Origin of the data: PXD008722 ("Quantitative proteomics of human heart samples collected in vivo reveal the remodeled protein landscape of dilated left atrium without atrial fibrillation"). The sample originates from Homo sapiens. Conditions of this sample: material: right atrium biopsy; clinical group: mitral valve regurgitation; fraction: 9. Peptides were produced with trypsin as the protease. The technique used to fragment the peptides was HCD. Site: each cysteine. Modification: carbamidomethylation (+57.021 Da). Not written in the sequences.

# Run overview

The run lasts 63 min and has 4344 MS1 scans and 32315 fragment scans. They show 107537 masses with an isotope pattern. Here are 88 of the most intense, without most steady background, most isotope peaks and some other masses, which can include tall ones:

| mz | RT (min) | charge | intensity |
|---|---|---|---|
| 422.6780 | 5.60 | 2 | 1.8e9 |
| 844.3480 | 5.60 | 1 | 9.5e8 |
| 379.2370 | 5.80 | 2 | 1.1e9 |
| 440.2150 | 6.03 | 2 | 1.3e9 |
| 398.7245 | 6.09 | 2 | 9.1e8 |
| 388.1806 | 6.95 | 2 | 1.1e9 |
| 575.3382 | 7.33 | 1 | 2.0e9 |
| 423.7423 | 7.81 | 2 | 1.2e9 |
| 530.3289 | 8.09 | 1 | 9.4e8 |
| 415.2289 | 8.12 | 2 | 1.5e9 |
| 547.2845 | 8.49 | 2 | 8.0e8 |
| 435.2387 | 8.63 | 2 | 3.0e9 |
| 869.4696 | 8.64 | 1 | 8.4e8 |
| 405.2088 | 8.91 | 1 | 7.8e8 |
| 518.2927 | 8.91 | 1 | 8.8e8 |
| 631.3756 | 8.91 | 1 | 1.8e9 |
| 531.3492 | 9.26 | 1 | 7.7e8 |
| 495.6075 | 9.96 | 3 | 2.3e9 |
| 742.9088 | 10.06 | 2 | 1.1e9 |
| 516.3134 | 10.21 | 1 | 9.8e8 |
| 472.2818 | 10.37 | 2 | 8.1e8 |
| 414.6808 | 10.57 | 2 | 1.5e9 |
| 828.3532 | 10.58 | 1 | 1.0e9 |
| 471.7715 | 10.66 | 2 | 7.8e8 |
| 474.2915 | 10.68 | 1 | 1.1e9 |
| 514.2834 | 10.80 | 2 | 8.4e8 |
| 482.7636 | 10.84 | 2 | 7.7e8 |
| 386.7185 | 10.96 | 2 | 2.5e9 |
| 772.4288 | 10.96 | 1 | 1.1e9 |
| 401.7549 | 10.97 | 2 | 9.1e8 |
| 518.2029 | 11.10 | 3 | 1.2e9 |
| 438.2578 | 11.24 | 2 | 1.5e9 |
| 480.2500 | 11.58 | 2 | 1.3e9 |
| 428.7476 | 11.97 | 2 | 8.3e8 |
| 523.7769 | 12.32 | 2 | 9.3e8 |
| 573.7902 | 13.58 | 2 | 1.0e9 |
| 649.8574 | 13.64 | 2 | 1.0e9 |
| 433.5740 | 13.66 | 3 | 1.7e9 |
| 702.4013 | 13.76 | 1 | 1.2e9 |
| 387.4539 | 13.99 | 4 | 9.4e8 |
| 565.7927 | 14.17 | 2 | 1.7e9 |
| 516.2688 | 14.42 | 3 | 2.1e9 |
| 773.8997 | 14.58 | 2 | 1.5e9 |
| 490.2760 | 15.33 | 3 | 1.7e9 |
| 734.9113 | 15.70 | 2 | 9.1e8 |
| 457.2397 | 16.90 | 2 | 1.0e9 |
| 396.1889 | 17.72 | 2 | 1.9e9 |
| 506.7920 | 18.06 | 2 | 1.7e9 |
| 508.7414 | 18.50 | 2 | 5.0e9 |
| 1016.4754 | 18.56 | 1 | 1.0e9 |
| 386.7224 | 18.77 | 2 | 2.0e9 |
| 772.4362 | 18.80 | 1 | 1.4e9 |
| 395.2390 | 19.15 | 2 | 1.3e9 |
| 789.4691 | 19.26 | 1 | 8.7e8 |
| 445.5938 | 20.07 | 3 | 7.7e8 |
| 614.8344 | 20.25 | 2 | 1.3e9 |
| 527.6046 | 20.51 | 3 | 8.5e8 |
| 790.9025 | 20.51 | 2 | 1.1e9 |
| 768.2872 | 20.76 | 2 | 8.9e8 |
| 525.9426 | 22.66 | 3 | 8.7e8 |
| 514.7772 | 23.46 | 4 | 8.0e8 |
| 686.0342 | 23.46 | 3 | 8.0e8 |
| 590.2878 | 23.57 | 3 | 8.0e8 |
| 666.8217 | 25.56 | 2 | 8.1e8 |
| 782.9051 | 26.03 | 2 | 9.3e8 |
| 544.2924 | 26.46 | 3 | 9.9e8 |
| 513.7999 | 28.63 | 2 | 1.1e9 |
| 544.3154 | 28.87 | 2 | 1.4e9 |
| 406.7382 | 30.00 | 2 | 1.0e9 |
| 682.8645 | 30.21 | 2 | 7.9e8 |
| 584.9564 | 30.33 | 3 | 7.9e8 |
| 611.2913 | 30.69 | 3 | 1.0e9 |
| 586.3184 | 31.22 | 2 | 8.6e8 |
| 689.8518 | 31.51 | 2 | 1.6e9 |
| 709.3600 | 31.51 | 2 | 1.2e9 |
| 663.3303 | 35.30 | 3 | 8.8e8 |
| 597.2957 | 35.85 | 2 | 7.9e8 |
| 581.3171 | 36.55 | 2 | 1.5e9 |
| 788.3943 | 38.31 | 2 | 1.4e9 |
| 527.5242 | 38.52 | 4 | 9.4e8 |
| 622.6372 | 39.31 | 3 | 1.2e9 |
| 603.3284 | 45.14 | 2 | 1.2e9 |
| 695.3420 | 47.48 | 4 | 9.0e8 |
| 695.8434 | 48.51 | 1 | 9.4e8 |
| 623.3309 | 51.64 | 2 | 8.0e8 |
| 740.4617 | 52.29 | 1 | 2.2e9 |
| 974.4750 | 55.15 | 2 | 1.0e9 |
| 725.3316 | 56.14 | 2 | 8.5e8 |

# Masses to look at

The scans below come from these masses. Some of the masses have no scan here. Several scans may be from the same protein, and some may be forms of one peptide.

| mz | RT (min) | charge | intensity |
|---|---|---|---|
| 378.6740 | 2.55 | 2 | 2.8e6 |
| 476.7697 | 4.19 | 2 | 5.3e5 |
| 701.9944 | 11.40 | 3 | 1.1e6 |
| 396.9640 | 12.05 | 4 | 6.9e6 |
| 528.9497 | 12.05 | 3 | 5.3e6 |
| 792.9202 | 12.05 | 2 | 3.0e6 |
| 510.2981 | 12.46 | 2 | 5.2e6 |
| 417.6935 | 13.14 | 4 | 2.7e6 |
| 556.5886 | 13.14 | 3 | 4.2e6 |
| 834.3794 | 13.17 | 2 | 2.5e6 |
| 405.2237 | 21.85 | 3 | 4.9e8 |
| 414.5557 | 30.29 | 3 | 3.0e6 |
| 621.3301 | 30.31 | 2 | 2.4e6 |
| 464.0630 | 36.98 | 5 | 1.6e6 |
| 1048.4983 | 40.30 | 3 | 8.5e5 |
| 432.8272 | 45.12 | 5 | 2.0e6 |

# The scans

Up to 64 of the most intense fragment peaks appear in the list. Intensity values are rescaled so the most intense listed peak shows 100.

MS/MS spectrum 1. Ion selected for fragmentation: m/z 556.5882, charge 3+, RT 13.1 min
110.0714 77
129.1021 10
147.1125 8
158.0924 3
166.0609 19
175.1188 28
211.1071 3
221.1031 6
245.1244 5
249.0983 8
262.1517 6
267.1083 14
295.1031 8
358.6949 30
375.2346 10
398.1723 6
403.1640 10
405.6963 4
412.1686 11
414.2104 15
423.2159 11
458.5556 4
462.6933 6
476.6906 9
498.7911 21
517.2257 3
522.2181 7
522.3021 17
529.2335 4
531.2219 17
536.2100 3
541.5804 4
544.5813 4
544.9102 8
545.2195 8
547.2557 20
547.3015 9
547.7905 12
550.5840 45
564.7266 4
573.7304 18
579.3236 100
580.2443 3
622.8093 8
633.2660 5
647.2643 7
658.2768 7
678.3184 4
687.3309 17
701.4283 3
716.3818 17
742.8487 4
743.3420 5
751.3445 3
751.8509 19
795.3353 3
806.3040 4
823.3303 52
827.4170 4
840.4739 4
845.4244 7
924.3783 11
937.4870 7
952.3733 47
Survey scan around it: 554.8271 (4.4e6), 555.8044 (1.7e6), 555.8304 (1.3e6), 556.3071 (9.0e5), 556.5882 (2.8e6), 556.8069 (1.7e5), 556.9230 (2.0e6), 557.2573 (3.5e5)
Marked peaks:
- 579.3236: y5
- 110.0714: imm. H
- 823.3303: b6
- 952.3733: b7
- 550.5840: precursor-H2O³⁺
- 358.6949: y6²⁺
- 175.1188: y1
- 751.8509: y12²⁺
- 166.0609: b1
- 573.7304: b9²⁺
- 687.3309: y11²⁺
- 522.3021: y4
- 716.3818: y6
- 414.2104: y7-H2O²⁺
- 267.1083: a2
- 423.2159: y7²⁺
- 412.1686: b6²⁺
- 924.3783: a7
- 375.2346: y3
- 403.1640: b6-H2O²⁺
- 476.6906: b7²⁺
- 545.2195: b8²⁺
- 622.8093: y10²⁺
- 295.1031: b2
- 845.4244: y7
- 647.2643: b10²⁺
- 262.1517: y2
- 743.3420: y12-NH3²⁺
- 245.1244: y2-NH3
- 564.7266: b9-H2O²⁺
- 827.4170: y7-H2O
- 742.8487: y12-H2O²⁺
- 678.3184: y11-H2O²⁺
- 529.2335: int. ERQD
- 458.5556: y11³⁺
- 806.3040: b6-NH3
- 536.2100: b8-H2O²⁺
- 158.0924: y1-NH3
- 795.3353: a6
- 580.2443: b4
Rank 1: [+27.9949]-HEERQDEHGFISR (probable, 90%)
From: Alpha-crystallin B chain (CRYAB, P02511)

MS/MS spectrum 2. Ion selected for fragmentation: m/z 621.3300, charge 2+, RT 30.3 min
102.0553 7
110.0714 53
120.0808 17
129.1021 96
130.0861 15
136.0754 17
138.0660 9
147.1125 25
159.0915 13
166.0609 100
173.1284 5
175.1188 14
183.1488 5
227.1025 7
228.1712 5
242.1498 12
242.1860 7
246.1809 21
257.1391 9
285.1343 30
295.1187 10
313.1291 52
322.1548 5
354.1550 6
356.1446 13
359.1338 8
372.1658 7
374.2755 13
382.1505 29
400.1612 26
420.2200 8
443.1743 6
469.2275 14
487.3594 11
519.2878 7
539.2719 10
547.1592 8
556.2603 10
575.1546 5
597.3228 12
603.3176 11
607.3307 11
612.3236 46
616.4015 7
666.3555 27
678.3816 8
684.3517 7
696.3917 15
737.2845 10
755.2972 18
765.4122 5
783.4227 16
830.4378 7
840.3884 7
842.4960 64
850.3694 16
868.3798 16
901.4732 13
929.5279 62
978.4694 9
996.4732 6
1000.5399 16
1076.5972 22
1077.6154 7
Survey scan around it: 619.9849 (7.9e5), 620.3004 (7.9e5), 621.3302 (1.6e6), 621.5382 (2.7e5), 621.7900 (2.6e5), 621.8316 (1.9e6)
Marked peaks:
- 166.0609: b1
- 129.1021: y1-H2O
- 842.4960: y7
- 929.5279: y8
- 110.0714: imm. H
- 313.1291: b2
- 612.3236: precursor-H2O²⁺
- 285.1343: a2
- 382.1505: b3-H2O
- 400.1612: b3
- 147.1125: y1
- 1076.5972: y9
- 246.1809: y2
- 755.2972: b6
- 120.0808: imm. F
- 868.3798: b7
- 850.3694: b7-H2O
- 130.0861: y1-NH3
- 696.3917: int. PEELKV
- 469.2275: int. PEEL
- 356.1446: int. PEE
- 374.2755: y3
- 597.3228: int. PEELK
- 487.3594: y4
- 295.1187: b2-H2O
- 539.2719: b9-H2O²⁺
- 737.2845: b6-H2O
- 138.0660: a1
- 978.4694: b8-H2O
- 227.1025: int. PE
- 840.3884: a7
- 102.0553: imm. E
- 242.1860: int. LK
- 372.1658: a3
- 616.4015: y5
- 996.4732: b8
- 443.1743: int. SPEE
- 228.1712: y2-H2O
Rank 1: [+27.9949]-HFSPEELKVK (probable, 85%)
From: Alpha-crystallin B chain (CRYAB, P02511)

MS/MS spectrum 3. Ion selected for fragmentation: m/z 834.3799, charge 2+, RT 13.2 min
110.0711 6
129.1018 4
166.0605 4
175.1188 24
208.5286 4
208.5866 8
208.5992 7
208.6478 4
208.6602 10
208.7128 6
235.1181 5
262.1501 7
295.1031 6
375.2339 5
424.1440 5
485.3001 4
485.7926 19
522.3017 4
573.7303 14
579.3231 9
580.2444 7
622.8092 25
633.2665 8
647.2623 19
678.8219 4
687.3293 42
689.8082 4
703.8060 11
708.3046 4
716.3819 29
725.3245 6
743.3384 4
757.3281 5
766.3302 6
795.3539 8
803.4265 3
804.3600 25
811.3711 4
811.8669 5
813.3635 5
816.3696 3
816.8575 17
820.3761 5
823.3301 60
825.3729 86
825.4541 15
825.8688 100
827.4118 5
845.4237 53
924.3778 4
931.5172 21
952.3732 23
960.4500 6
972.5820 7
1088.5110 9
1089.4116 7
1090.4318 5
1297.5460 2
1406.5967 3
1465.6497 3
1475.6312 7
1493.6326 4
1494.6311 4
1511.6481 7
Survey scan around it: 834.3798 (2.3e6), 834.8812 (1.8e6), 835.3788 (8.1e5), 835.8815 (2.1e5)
The same neutral mass as scan 1, in a different charge state and at about the same time. Shared peaks include that scan's y2, y3, y4, y5, y6, y7, y10²⁺ and y11²⁺.
Marked peaks:
- 825.8688: precursor-NH3²⁺
- 825.3729: precursor-H2O²⁺
- 823.3301: b6
- 845.4237: y7
- 687.3293: y11²⁺
- 716.3819: y6
- 622.8092: y10²⁺
- 175.1188: y1
- 952.3732: b7
- 647.2623: b10²⁺
- 573.7303: b9²⁺
- 703.8060: b11²⁺
- 579.3231: y5
- 1088.5110: y9
- 262.1501: y2
- 580.2444: b4
- 1475.6312: b12-H2O
- 295.1031: b2
- 960.4500: y8
- 110.0711: imm. H
- 375.2339: y3
- 424.1440: b3
- 827.4118: y7-H2O
- 678.8219: y11-NH3²⁺
- 1494.6311: b12 13C
- 924.3778: a7
- 166.0605: b1
- 522.3017: y4
- 1493.6326: b12
- 708.3046: b5
- 743.3384: y12-NH3²⁺
- 1465.6497: a12
- 1406.5967: b11
Rank 1: [+27.9949]-HEERQDEHGFISR (favoured, 80%)
From: Alpha-crystallin B chain (CRYAB, P02511), if the peptide is right

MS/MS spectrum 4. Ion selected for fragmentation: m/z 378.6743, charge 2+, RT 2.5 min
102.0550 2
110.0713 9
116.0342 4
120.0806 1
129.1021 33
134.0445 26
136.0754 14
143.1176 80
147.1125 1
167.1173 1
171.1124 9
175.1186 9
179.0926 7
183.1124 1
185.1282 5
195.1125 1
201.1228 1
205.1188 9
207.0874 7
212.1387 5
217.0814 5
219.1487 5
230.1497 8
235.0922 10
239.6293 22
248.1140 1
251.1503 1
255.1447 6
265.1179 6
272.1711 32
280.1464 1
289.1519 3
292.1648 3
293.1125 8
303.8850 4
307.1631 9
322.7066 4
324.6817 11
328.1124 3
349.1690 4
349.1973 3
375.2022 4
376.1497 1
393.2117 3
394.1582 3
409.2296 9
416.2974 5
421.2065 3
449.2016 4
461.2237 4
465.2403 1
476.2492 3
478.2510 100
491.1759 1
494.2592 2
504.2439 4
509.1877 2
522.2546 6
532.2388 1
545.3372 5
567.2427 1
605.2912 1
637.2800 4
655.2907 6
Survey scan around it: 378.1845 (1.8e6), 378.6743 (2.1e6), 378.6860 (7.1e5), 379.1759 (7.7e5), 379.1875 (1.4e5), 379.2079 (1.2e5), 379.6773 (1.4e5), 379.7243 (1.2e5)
Marked peaks: nothing assigned
Rank 1: not identified

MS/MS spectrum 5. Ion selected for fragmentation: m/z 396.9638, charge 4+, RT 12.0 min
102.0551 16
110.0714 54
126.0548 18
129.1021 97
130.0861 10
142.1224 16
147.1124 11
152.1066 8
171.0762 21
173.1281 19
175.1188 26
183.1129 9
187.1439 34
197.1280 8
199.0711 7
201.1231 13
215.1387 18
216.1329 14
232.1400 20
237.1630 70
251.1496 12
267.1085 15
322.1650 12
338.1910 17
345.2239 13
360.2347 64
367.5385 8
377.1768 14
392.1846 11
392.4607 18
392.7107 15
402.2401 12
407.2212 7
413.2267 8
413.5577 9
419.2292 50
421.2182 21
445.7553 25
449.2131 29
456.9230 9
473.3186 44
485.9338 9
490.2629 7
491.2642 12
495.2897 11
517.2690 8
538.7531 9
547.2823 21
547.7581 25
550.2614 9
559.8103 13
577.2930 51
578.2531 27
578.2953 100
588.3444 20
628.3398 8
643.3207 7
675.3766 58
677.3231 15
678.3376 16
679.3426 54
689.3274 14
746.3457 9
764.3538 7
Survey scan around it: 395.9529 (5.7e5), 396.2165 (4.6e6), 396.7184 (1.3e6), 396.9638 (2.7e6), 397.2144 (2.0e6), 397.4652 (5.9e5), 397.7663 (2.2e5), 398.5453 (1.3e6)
Marked peaks:
- 129.1021: y1-H2O
- 237.1630: y4²⁺
- 360.2347: y3
- 675.3766: y6
- 110.0714: imm. H
- 419.2292: y11³⁺
- 473.3186: y4
- 449.2131: b4-H2O
- 578.2531: b5-H2O
- 445.7553: y8²⁺
- 547.7581: b10-H2O²⁺
- 588.3444: y5
- 173.1281: int. SL-CO
- 392.4607: precursor-H2O⁴⁺
- 338.1910: y6²⁺
- 102.0551: a1
- 392.7107: precursor-NH3⁴⁺
- 677.3231: b6-H2O
- 267.1085: int. HE
- 216.1329: int. SK
- 559.8103: y10²⁺
- 201.1231: int. SL
- 251.1496: int. LH
- 402.2401: y7²⁺
- 147.1124: y1
- 495.2897: y9²⁺
- 130.0861: y1-NH3
- 456.9230: y12³⁺
- 485.9338: y13³⁺
- 183.1129: int. SL-H2O
- 628.3398: y11²⁺
- 199.0711: b2-H2O
- 764.3538: b7-H2O
Rank 1: ESLHEVSKSDLGRK (secure, 99%)
From: Mitochondrial import inner membrane translocase subunit TIM44 (TIMM44, O43615)

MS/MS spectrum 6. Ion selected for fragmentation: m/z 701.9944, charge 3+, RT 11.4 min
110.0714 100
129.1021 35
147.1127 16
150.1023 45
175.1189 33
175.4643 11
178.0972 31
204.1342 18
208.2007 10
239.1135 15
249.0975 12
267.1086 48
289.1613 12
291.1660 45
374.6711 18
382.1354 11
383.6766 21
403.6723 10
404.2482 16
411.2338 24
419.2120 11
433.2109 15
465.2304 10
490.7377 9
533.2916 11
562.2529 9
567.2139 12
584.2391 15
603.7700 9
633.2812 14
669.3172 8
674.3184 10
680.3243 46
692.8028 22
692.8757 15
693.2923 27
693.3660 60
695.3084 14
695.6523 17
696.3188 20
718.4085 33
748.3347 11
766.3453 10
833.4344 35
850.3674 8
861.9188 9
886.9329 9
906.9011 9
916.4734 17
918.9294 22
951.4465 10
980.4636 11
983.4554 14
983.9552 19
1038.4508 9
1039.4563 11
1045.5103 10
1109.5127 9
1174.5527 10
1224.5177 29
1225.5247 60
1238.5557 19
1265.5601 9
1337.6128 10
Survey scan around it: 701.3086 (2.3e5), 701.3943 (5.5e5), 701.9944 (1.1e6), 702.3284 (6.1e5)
Marked peaks:
- 110.0714: imm. H
- 267.1086: b2
- 680.3243: precursor-CH4SO³⁺
- 291.1660: y3
- 129.1021: y1-H2O
- 833.4344: y8
- 718.4085: y7
- 918.9294: y17²⁺
- 383.6766: b7²⁺
- 696.3188: y13-NH3²⁺
- 1238.5557: y11
- 983.9552: y18²⁺ 13C
- 204.1342: y2
- 374.6711: b7-H2O²⁺
- 695.6523: precursor-H2O³⁺
- 916.4734: y9-CH4SO
- 404.2482: y4
- 147.1127: y1
- 433.2109: b8²⁺
- 239.1135: a2
- 983.4554: y18²⁺
- 695.3084: b6
- 567.2139: b5
- 249.0975: b2-H2O
- 533.2916: y5
- 980.4636: y9
- 382.1354: b3
- 748.3347: b7-H2O
- 1174.5527: y11-CH4SO
- 1045.5103: y10-CH4SO
- 1337.6128: y12
- 766.3453: b7
- 1109.5127: y10
- 886.9329: y17-CH4SO²⁺
- 562.2529: b10²⁺
- 906.9011: b16²⁺
- 490.7377: y9²⁺
- 850.3674: b15²⁺
- 669.3172: y12²⁺
Rank 1: HEDANKAVEEM[+15.9949]N[+0.9840]GKEISGK picked at isotope +1 (probable, 90%)
From: Polyadenylate-binding protein 4 (PABPC4, Q13310)

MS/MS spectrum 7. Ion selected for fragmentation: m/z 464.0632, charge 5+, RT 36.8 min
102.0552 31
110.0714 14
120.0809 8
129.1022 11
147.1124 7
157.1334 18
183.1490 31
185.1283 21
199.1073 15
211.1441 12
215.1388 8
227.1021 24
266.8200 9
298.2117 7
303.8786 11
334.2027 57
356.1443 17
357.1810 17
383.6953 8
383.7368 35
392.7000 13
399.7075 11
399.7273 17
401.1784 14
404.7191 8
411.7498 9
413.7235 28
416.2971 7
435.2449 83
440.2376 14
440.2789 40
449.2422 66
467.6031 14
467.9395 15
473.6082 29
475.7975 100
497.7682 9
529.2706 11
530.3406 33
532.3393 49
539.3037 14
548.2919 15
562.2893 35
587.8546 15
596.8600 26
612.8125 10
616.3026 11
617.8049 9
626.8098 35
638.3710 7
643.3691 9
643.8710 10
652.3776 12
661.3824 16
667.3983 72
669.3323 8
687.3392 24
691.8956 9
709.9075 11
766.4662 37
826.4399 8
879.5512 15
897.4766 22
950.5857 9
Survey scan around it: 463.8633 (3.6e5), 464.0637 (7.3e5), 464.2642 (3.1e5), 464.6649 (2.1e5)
Marked peaks: nothing assigned
Rank 1: not identified

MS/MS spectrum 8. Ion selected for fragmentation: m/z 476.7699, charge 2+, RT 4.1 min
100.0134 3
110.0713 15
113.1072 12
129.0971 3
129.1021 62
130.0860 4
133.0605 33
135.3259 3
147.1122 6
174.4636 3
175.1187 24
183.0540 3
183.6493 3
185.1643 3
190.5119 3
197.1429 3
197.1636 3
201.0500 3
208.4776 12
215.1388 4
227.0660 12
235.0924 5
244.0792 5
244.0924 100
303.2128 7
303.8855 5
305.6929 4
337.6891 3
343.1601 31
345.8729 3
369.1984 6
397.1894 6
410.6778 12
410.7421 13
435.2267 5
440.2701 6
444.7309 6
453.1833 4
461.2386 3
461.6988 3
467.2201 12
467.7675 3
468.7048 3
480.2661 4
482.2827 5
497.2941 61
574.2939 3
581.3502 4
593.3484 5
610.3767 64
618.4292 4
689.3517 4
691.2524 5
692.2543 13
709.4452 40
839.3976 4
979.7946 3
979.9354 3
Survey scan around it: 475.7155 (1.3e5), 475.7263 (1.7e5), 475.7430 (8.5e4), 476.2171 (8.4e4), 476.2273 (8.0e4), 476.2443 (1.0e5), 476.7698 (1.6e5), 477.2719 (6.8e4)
Marked peaks:
- 244.0924: b2
- 610.3767: y5
- 129.1021: y1-H2O
- 497.2941: y4
- 709.4452: y6
- 343.1601: b3
- 110.0713: imm. H
- 410.7421: y7-NH3²⁺
- 227.0660: b2-NH3
- 303.2128: y2
- 147.1122: y1
- 440.2701: y3
- 593.3484: y5-NH3
- 130.0860: y1-NH3
- 305.6929: y5²⁺
- 480.2661: y4-NH3
- 467.7675: precursor-H2O²⁺
Rank 1: DQVIGHRK (secure, 99%)
From: SURP and G-patch domain-containing protein 2 (SUGP2, Q8IX01)

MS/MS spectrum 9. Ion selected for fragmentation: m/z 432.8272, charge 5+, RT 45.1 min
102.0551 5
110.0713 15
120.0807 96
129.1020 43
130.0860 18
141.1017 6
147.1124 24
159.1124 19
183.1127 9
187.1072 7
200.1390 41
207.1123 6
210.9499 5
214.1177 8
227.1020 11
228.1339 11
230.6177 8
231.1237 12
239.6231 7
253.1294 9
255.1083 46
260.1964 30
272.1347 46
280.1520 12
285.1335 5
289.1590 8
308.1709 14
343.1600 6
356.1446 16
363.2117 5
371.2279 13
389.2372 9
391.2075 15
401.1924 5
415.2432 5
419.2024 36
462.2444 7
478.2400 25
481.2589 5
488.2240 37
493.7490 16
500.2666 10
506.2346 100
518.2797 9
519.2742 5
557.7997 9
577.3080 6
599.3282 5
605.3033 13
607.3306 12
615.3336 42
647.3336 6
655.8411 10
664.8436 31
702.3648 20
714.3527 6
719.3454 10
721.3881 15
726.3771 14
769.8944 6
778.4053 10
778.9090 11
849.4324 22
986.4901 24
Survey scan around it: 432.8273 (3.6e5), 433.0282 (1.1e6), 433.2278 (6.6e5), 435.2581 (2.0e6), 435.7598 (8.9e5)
Marked peaks:
- 506.2346: b4
- 120.0807: imm. F
- 272.1347: b2
- 255.1083: b2-NH3
- 129.1020: y1-H2O
- 615.3336: y5
- 200.1390: int. NL-CO
- 488.2240: b4-H2O
- 419.2024: b3
- 664.8436: y11²⁺
- 260.1964: y2
- 478.2400: a4
- 147.1124: y1
- 986.4901: y8
- 849.4324: y7
- 702.3648: y6
- 159.1124: int. SV-CO
- 130.0860: y1-NH3
- 493.7490: y8²⁺
- 356.1446: int. PEE
- 721.3881: y12²⁺
- 391.2075: a3
- 110.0713: imm. H
- 308.1709: y5²⁺
- 605.3033: b5
- 371.2279: y3-H2O
- 607.3306: y10²⁺
- 778.9090: y13²⁺ 13C
- 227.1020: int. PE
- 228.1339: int. NL
- 778.4053: y13²⁺
- 500.2666: y4-H2O
- 719.3454: b6
- 655.8411: y11-H2O²⁺
- 518.2797: y4
- 557.7997: y9²⁺
- 389.2372: y3
- 214.1177: int. VN
- 187.1072: int. SV
- 577.3080: a5
- 343.1600: int. NLD
- 647.3336: b11-H2O²⁺
- 769.8944: y13-NH3²⁺
- 481.2589: y12³⁺
- 102.0551: imm. E
- 285.1335: int. HF
- 401.1924: b3-H2O
- 519.2742: y13³⁺
Rank 1: DRFSVNLDVKHFSPEELK (secure, 99%)
From: Alpha-crystallin B chain (CRYAB, P02511)

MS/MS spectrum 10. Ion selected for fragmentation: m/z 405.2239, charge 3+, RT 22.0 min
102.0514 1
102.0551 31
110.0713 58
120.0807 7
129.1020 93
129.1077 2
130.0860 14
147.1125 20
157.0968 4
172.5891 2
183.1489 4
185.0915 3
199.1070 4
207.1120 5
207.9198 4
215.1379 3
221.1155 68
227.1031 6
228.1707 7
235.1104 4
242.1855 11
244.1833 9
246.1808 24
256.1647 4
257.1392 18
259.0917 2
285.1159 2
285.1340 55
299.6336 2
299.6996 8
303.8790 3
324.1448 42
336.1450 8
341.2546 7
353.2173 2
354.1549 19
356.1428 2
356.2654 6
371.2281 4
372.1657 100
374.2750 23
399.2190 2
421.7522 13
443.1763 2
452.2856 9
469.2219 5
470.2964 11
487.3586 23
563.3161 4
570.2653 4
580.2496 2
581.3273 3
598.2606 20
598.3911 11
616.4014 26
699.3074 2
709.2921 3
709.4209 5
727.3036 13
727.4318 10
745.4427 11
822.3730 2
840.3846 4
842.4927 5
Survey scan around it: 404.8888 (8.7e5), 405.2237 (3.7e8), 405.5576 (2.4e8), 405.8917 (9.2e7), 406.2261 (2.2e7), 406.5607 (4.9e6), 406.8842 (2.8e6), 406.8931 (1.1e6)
Compared with scan 2, the neutral mass is about 28.00 Da lighter. The peaks in common include that scan's y1, y2, y3, y4, y5 and y7. Shifted by that mass: that scan's b2 to 285.1340, b3 to 372.1657, b6 to 727.3036, b7 to 840.3846.
Marked peaks:
- 372.1657: b3
- 129.1020: y1-H2O
- 110.0713: imm. H
- 285.1340: b2
- 102.0551: imm. E
- 616.4014: y5
- 246.1808: y2
- 487.3586: y4
- 374.2750: y3
- 147.1125: y1
- 598.2606: b5
- 354.1549: b3-H2O
- 257.1392: a2
- 130.0860: y1-NH3
- 727.3036: b6
- 421.7522: y7²⁺
- 242.1855: int. LK
- 470.2964: int. ELKV
- 745.4427: y6
- 598.3911: y5-H2O
- 727.4318: y6-H2O
- 244.1833: y4²⁺
- 299.6996: y5-H2O²⁺
- 228.1707: y2-H2O
- 341.2546: int. LKV
- 120.0807: imm. F
- 227.1031: int. PE
- 356.2654: y3-H2O
- 842.4927: y7
- 469.2219: b4
- 840.3846: b7
- 371.2281: int. ELK
- 157.0968: int. SP-CO
- 235.1104: b4²⁺
- 570.2653: a5
- 199.1070: int. PE-CO
- 709.2921: b6-H2O
- 185.0915: int. SP
- 353.2173: int. ELK-H2O
- 443.1763: int. SPEE
- 356.1428: int. PEE
- 299.6336: b5²⁺
- 580.2496: b5-H2O
- 822.3730: b7-H2O
- 699.3074: a6
- 259.0917: int. EE
- 399.2190: precursor-H2O³⁺
Rank 1: HFSPEELKVK (secure, 99%)
From: Alpha-crystallin B chain (CRYAB, P02511)

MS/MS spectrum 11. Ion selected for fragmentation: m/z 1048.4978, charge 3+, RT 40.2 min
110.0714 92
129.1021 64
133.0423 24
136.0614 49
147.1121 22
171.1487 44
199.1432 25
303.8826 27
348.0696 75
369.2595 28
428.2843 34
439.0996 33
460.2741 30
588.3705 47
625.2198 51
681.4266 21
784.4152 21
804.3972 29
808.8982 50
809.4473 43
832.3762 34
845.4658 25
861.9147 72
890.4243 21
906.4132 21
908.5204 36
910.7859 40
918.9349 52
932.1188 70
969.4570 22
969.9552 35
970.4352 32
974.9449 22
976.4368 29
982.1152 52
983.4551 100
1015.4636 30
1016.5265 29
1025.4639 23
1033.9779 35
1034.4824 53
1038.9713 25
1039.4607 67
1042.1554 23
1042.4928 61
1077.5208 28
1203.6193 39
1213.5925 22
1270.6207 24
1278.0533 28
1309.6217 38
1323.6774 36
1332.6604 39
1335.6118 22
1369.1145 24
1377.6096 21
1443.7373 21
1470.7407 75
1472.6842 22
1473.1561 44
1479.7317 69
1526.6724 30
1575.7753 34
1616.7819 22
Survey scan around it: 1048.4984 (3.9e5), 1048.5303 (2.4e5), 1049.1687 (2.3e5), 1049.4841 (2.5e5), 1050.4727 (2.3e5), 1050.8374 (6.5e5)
Marked peaks:
- 110.0714: imm. H
- 1479.7317: y13
- 129.1021: y1-H2O
- 1042.4928: precursor-NH3³⁺
- 982.1152: y26³⁺
- 808.8982: y14²⁺
- 588.3705: y5
- 171.1487: a2
- 1203.6193: y11
- 1332.6604: y12
- 832.3762: b15²⁺
- 970.4352: b17²⁺
- 1526.6724: b14
- 460.2741: y4
- 1077.5208: y19²⁺
- 1278.0533: b23²⁺
- 845.4658: y8
- 199.1432: b2
- 133.0423: imm. C(cam)
- 1369.1145: b25-NH3²⁺
- 1270.6207: y23²⁺
- 1042.1554: precursor-H2O³⁺
- 1616.7819: y14
- 147.1121: y1
- 1213.5925: y22²⁺
- 1472.6842: y26²⁺
- 1377.6096: b25²⁺
Rank 1: VVCDENGSKGYAFVHFETQEAADKAIEK picked at isotope +1 (probable, 90%)
From: Polyadenylate-binding protein 4 (PABPC4, Q13310)

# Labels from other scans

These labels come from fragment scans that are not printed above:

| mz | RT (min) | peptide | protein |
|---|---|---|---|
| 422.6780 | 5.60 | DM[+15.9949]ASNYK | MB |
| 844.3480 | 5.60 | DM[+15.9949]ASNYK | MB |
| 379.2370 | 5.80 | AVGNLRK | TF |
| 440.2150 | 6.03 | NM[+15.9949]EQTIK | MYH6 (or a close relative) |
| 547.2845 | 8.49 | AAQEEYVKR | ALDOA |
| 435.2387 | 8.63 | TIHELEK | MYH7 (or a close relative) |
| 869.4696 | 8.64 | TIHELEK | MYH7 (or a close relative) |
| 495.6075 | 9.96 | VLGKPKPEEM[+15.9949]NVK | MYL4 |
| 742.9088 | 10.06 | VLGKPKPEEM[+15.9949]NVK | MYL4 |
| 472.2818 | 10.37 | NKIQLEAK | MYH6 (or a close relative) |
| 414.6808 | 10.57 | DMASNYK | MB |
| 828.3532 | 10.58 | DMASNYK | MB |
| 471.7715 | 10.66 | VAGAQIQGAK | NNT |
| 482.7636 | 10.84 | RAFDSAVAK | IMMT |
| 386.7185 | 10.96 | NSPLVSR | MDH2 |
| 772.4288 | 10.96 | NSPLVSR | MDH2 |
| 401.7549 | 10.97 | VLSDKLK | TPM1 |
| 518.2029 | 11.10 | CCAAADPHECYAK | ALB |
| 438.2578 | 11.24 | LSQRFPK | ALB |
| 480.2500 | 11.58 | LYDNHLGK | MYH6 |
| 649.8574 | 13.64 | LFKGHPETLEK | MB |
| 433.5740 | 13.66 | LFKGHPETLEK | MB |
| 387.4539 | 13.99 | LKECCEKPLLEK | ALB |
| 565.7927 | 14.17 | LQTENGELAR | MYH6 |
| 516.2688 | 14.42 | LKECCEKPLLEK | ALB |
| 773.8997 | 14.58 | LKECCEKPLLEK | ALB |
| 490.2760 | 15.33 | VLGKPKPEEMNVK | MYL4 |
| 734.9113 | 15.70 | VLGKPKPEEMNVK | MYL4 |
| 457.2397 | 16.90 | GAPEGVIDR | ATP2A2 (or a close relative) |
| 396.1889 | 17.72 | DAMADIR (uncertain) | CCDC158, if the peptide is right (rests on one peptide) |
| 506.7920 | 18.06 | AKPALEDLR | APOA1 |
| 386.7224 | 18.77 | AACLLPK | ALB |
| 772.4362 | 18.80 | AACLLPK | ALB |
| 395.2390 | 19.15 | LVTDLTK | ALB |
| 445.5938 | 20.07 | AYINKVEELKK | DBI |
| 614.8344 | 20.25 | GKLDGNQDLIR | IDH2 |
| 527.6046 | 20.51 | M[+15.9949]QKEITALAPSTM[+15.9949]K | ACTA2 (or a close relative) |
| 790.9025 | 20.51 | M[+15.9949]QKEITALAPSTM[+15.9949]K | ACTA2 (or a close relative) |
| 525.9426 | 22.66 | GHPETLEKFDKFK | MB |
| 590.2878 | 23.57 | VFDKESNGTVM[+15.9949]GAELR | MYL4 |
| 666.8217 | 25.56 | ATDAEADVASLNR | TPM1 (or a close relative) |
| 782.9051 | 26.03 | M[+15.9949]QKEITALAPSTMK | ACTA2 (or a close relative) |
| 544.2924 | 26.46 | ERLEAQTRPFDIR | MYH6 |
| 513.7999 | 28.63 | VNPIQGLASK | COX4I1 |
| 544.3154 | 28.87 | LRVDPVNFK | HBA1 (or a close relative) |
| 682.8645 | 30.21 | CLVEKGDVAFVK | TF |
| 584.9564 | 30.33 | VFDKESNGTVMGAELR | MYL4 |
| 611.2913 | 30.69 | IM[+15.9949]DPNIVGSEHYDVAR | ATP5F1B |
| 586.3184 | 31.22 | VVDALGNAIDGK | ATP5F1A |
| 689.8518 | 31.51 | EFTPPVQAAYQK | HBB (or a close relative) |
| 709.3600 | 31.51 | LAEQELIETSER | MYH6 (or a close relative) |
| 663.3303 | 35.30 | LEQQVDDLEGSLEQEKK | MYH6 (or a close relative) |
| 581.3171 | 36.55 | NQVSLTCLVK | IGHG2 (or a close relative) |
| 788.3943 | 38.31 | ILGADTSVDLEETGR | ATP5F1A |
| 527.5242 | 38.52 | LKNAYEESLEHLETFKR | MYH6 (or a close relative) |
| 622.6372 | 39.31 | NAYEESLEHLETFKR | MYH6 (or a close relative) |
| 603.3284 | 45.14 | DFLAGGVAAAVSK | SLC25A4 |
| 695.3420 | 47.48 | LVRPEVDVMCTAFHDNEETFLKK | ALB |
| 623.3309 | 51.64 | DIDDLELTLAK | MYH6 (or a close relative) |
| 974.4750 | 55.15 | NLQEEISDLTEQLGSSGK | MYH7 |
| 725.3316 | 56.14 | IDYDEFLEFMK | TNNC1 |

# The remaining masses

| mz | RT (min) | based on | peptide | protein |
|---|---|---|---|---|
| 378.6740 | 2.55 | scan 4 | no label | - |
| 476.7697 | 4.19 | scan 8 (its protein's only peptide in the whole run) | DQVIGHRK | SUGP2 (rests on one peptide) |
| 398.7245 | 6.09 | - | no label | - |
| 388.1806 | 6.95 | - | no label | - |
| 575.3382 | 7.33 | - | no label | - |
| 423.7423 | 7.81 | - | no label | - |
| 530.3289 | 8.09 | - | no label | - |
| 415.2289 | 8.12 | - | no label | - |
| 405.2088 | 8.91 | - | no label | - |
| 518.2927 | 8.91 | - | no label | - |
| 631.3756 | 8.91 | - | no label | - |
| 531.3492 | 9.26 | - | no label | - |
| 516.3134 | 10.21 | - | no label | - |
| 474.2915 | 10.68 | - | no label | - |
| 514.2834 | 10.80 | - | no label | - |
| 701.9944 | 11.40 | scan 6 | HEDANKAVEEM[+15.9949]N[+0.9840]GKEISGK picked at isotope +1 | PABPC4 |
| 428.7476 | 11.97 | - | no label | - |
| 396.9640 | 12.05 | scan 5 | ESLHEVSKSDLGRK | TIMM44 |
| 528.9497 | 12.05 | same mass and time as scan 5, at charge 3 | ESLHEVSKSDLGRK | TIMM44 |
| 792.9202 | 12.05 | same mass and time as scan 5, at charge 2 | ESLHEVSKSDLGRK | TIMM44 |
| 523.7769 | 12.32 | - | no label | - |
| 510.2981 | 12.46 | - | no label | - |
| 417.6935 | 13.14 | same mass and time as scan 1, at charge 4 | [+27.9949]-HEERQDEHGFISR | CRYAB |
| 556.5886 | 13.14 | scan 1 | [+27.9949]-HEERQDEHGFISR | CRYAB |
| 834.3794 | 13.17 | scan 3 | [+27.9949]-HEERQDEHGFISR (uncertain) | CRYAB, if the peptide is right |
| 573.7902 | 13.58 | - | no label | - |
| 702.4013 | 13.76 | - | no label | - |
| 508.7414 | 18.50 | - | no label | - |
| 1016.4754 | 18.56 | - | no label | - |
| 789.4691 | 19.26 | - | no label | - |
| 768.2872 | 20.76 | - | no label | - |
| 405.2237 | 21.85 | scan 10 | HFSPEELKVK | CRYAB |
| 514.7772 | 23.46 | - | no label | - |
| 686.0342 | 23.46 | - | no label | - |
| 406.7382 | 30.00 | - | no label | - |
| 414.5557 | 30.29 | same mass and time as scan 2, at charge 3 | [+27.9949]-HFSPEELKVK | CRYAB |
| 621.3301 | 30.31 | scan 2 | [+27.9949]-HFSPEELKVK | CRYAB |
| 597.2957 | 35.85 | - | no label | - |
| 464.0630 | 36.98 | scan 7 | no label | - |
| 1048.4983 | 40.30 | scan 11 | VVCDENGSKGYAFVHFETQEAADKAIEK picked at isotope +1 | PABPC4 |
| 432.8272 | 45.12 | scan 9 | DRFSVNLDVKHFSPEELK | CRYAB |
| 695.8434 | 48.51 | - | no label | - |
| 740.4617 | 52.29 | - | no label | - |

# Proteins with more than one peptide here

- Scans 1, 2, 9 and 10: 3 peptides of Alpha-crystallin B chain (CRYAB, P02511). These scans cover residues 73-92 and 104-116 of its 175 residues. Scan 3 may belong here too.
- Scans 6 and 11: 2 peptides of Polyadenylate-binding protein 4 (PABPC4, Q13310). These scans cover residues 130-157 and 241-259 of its 644 residues.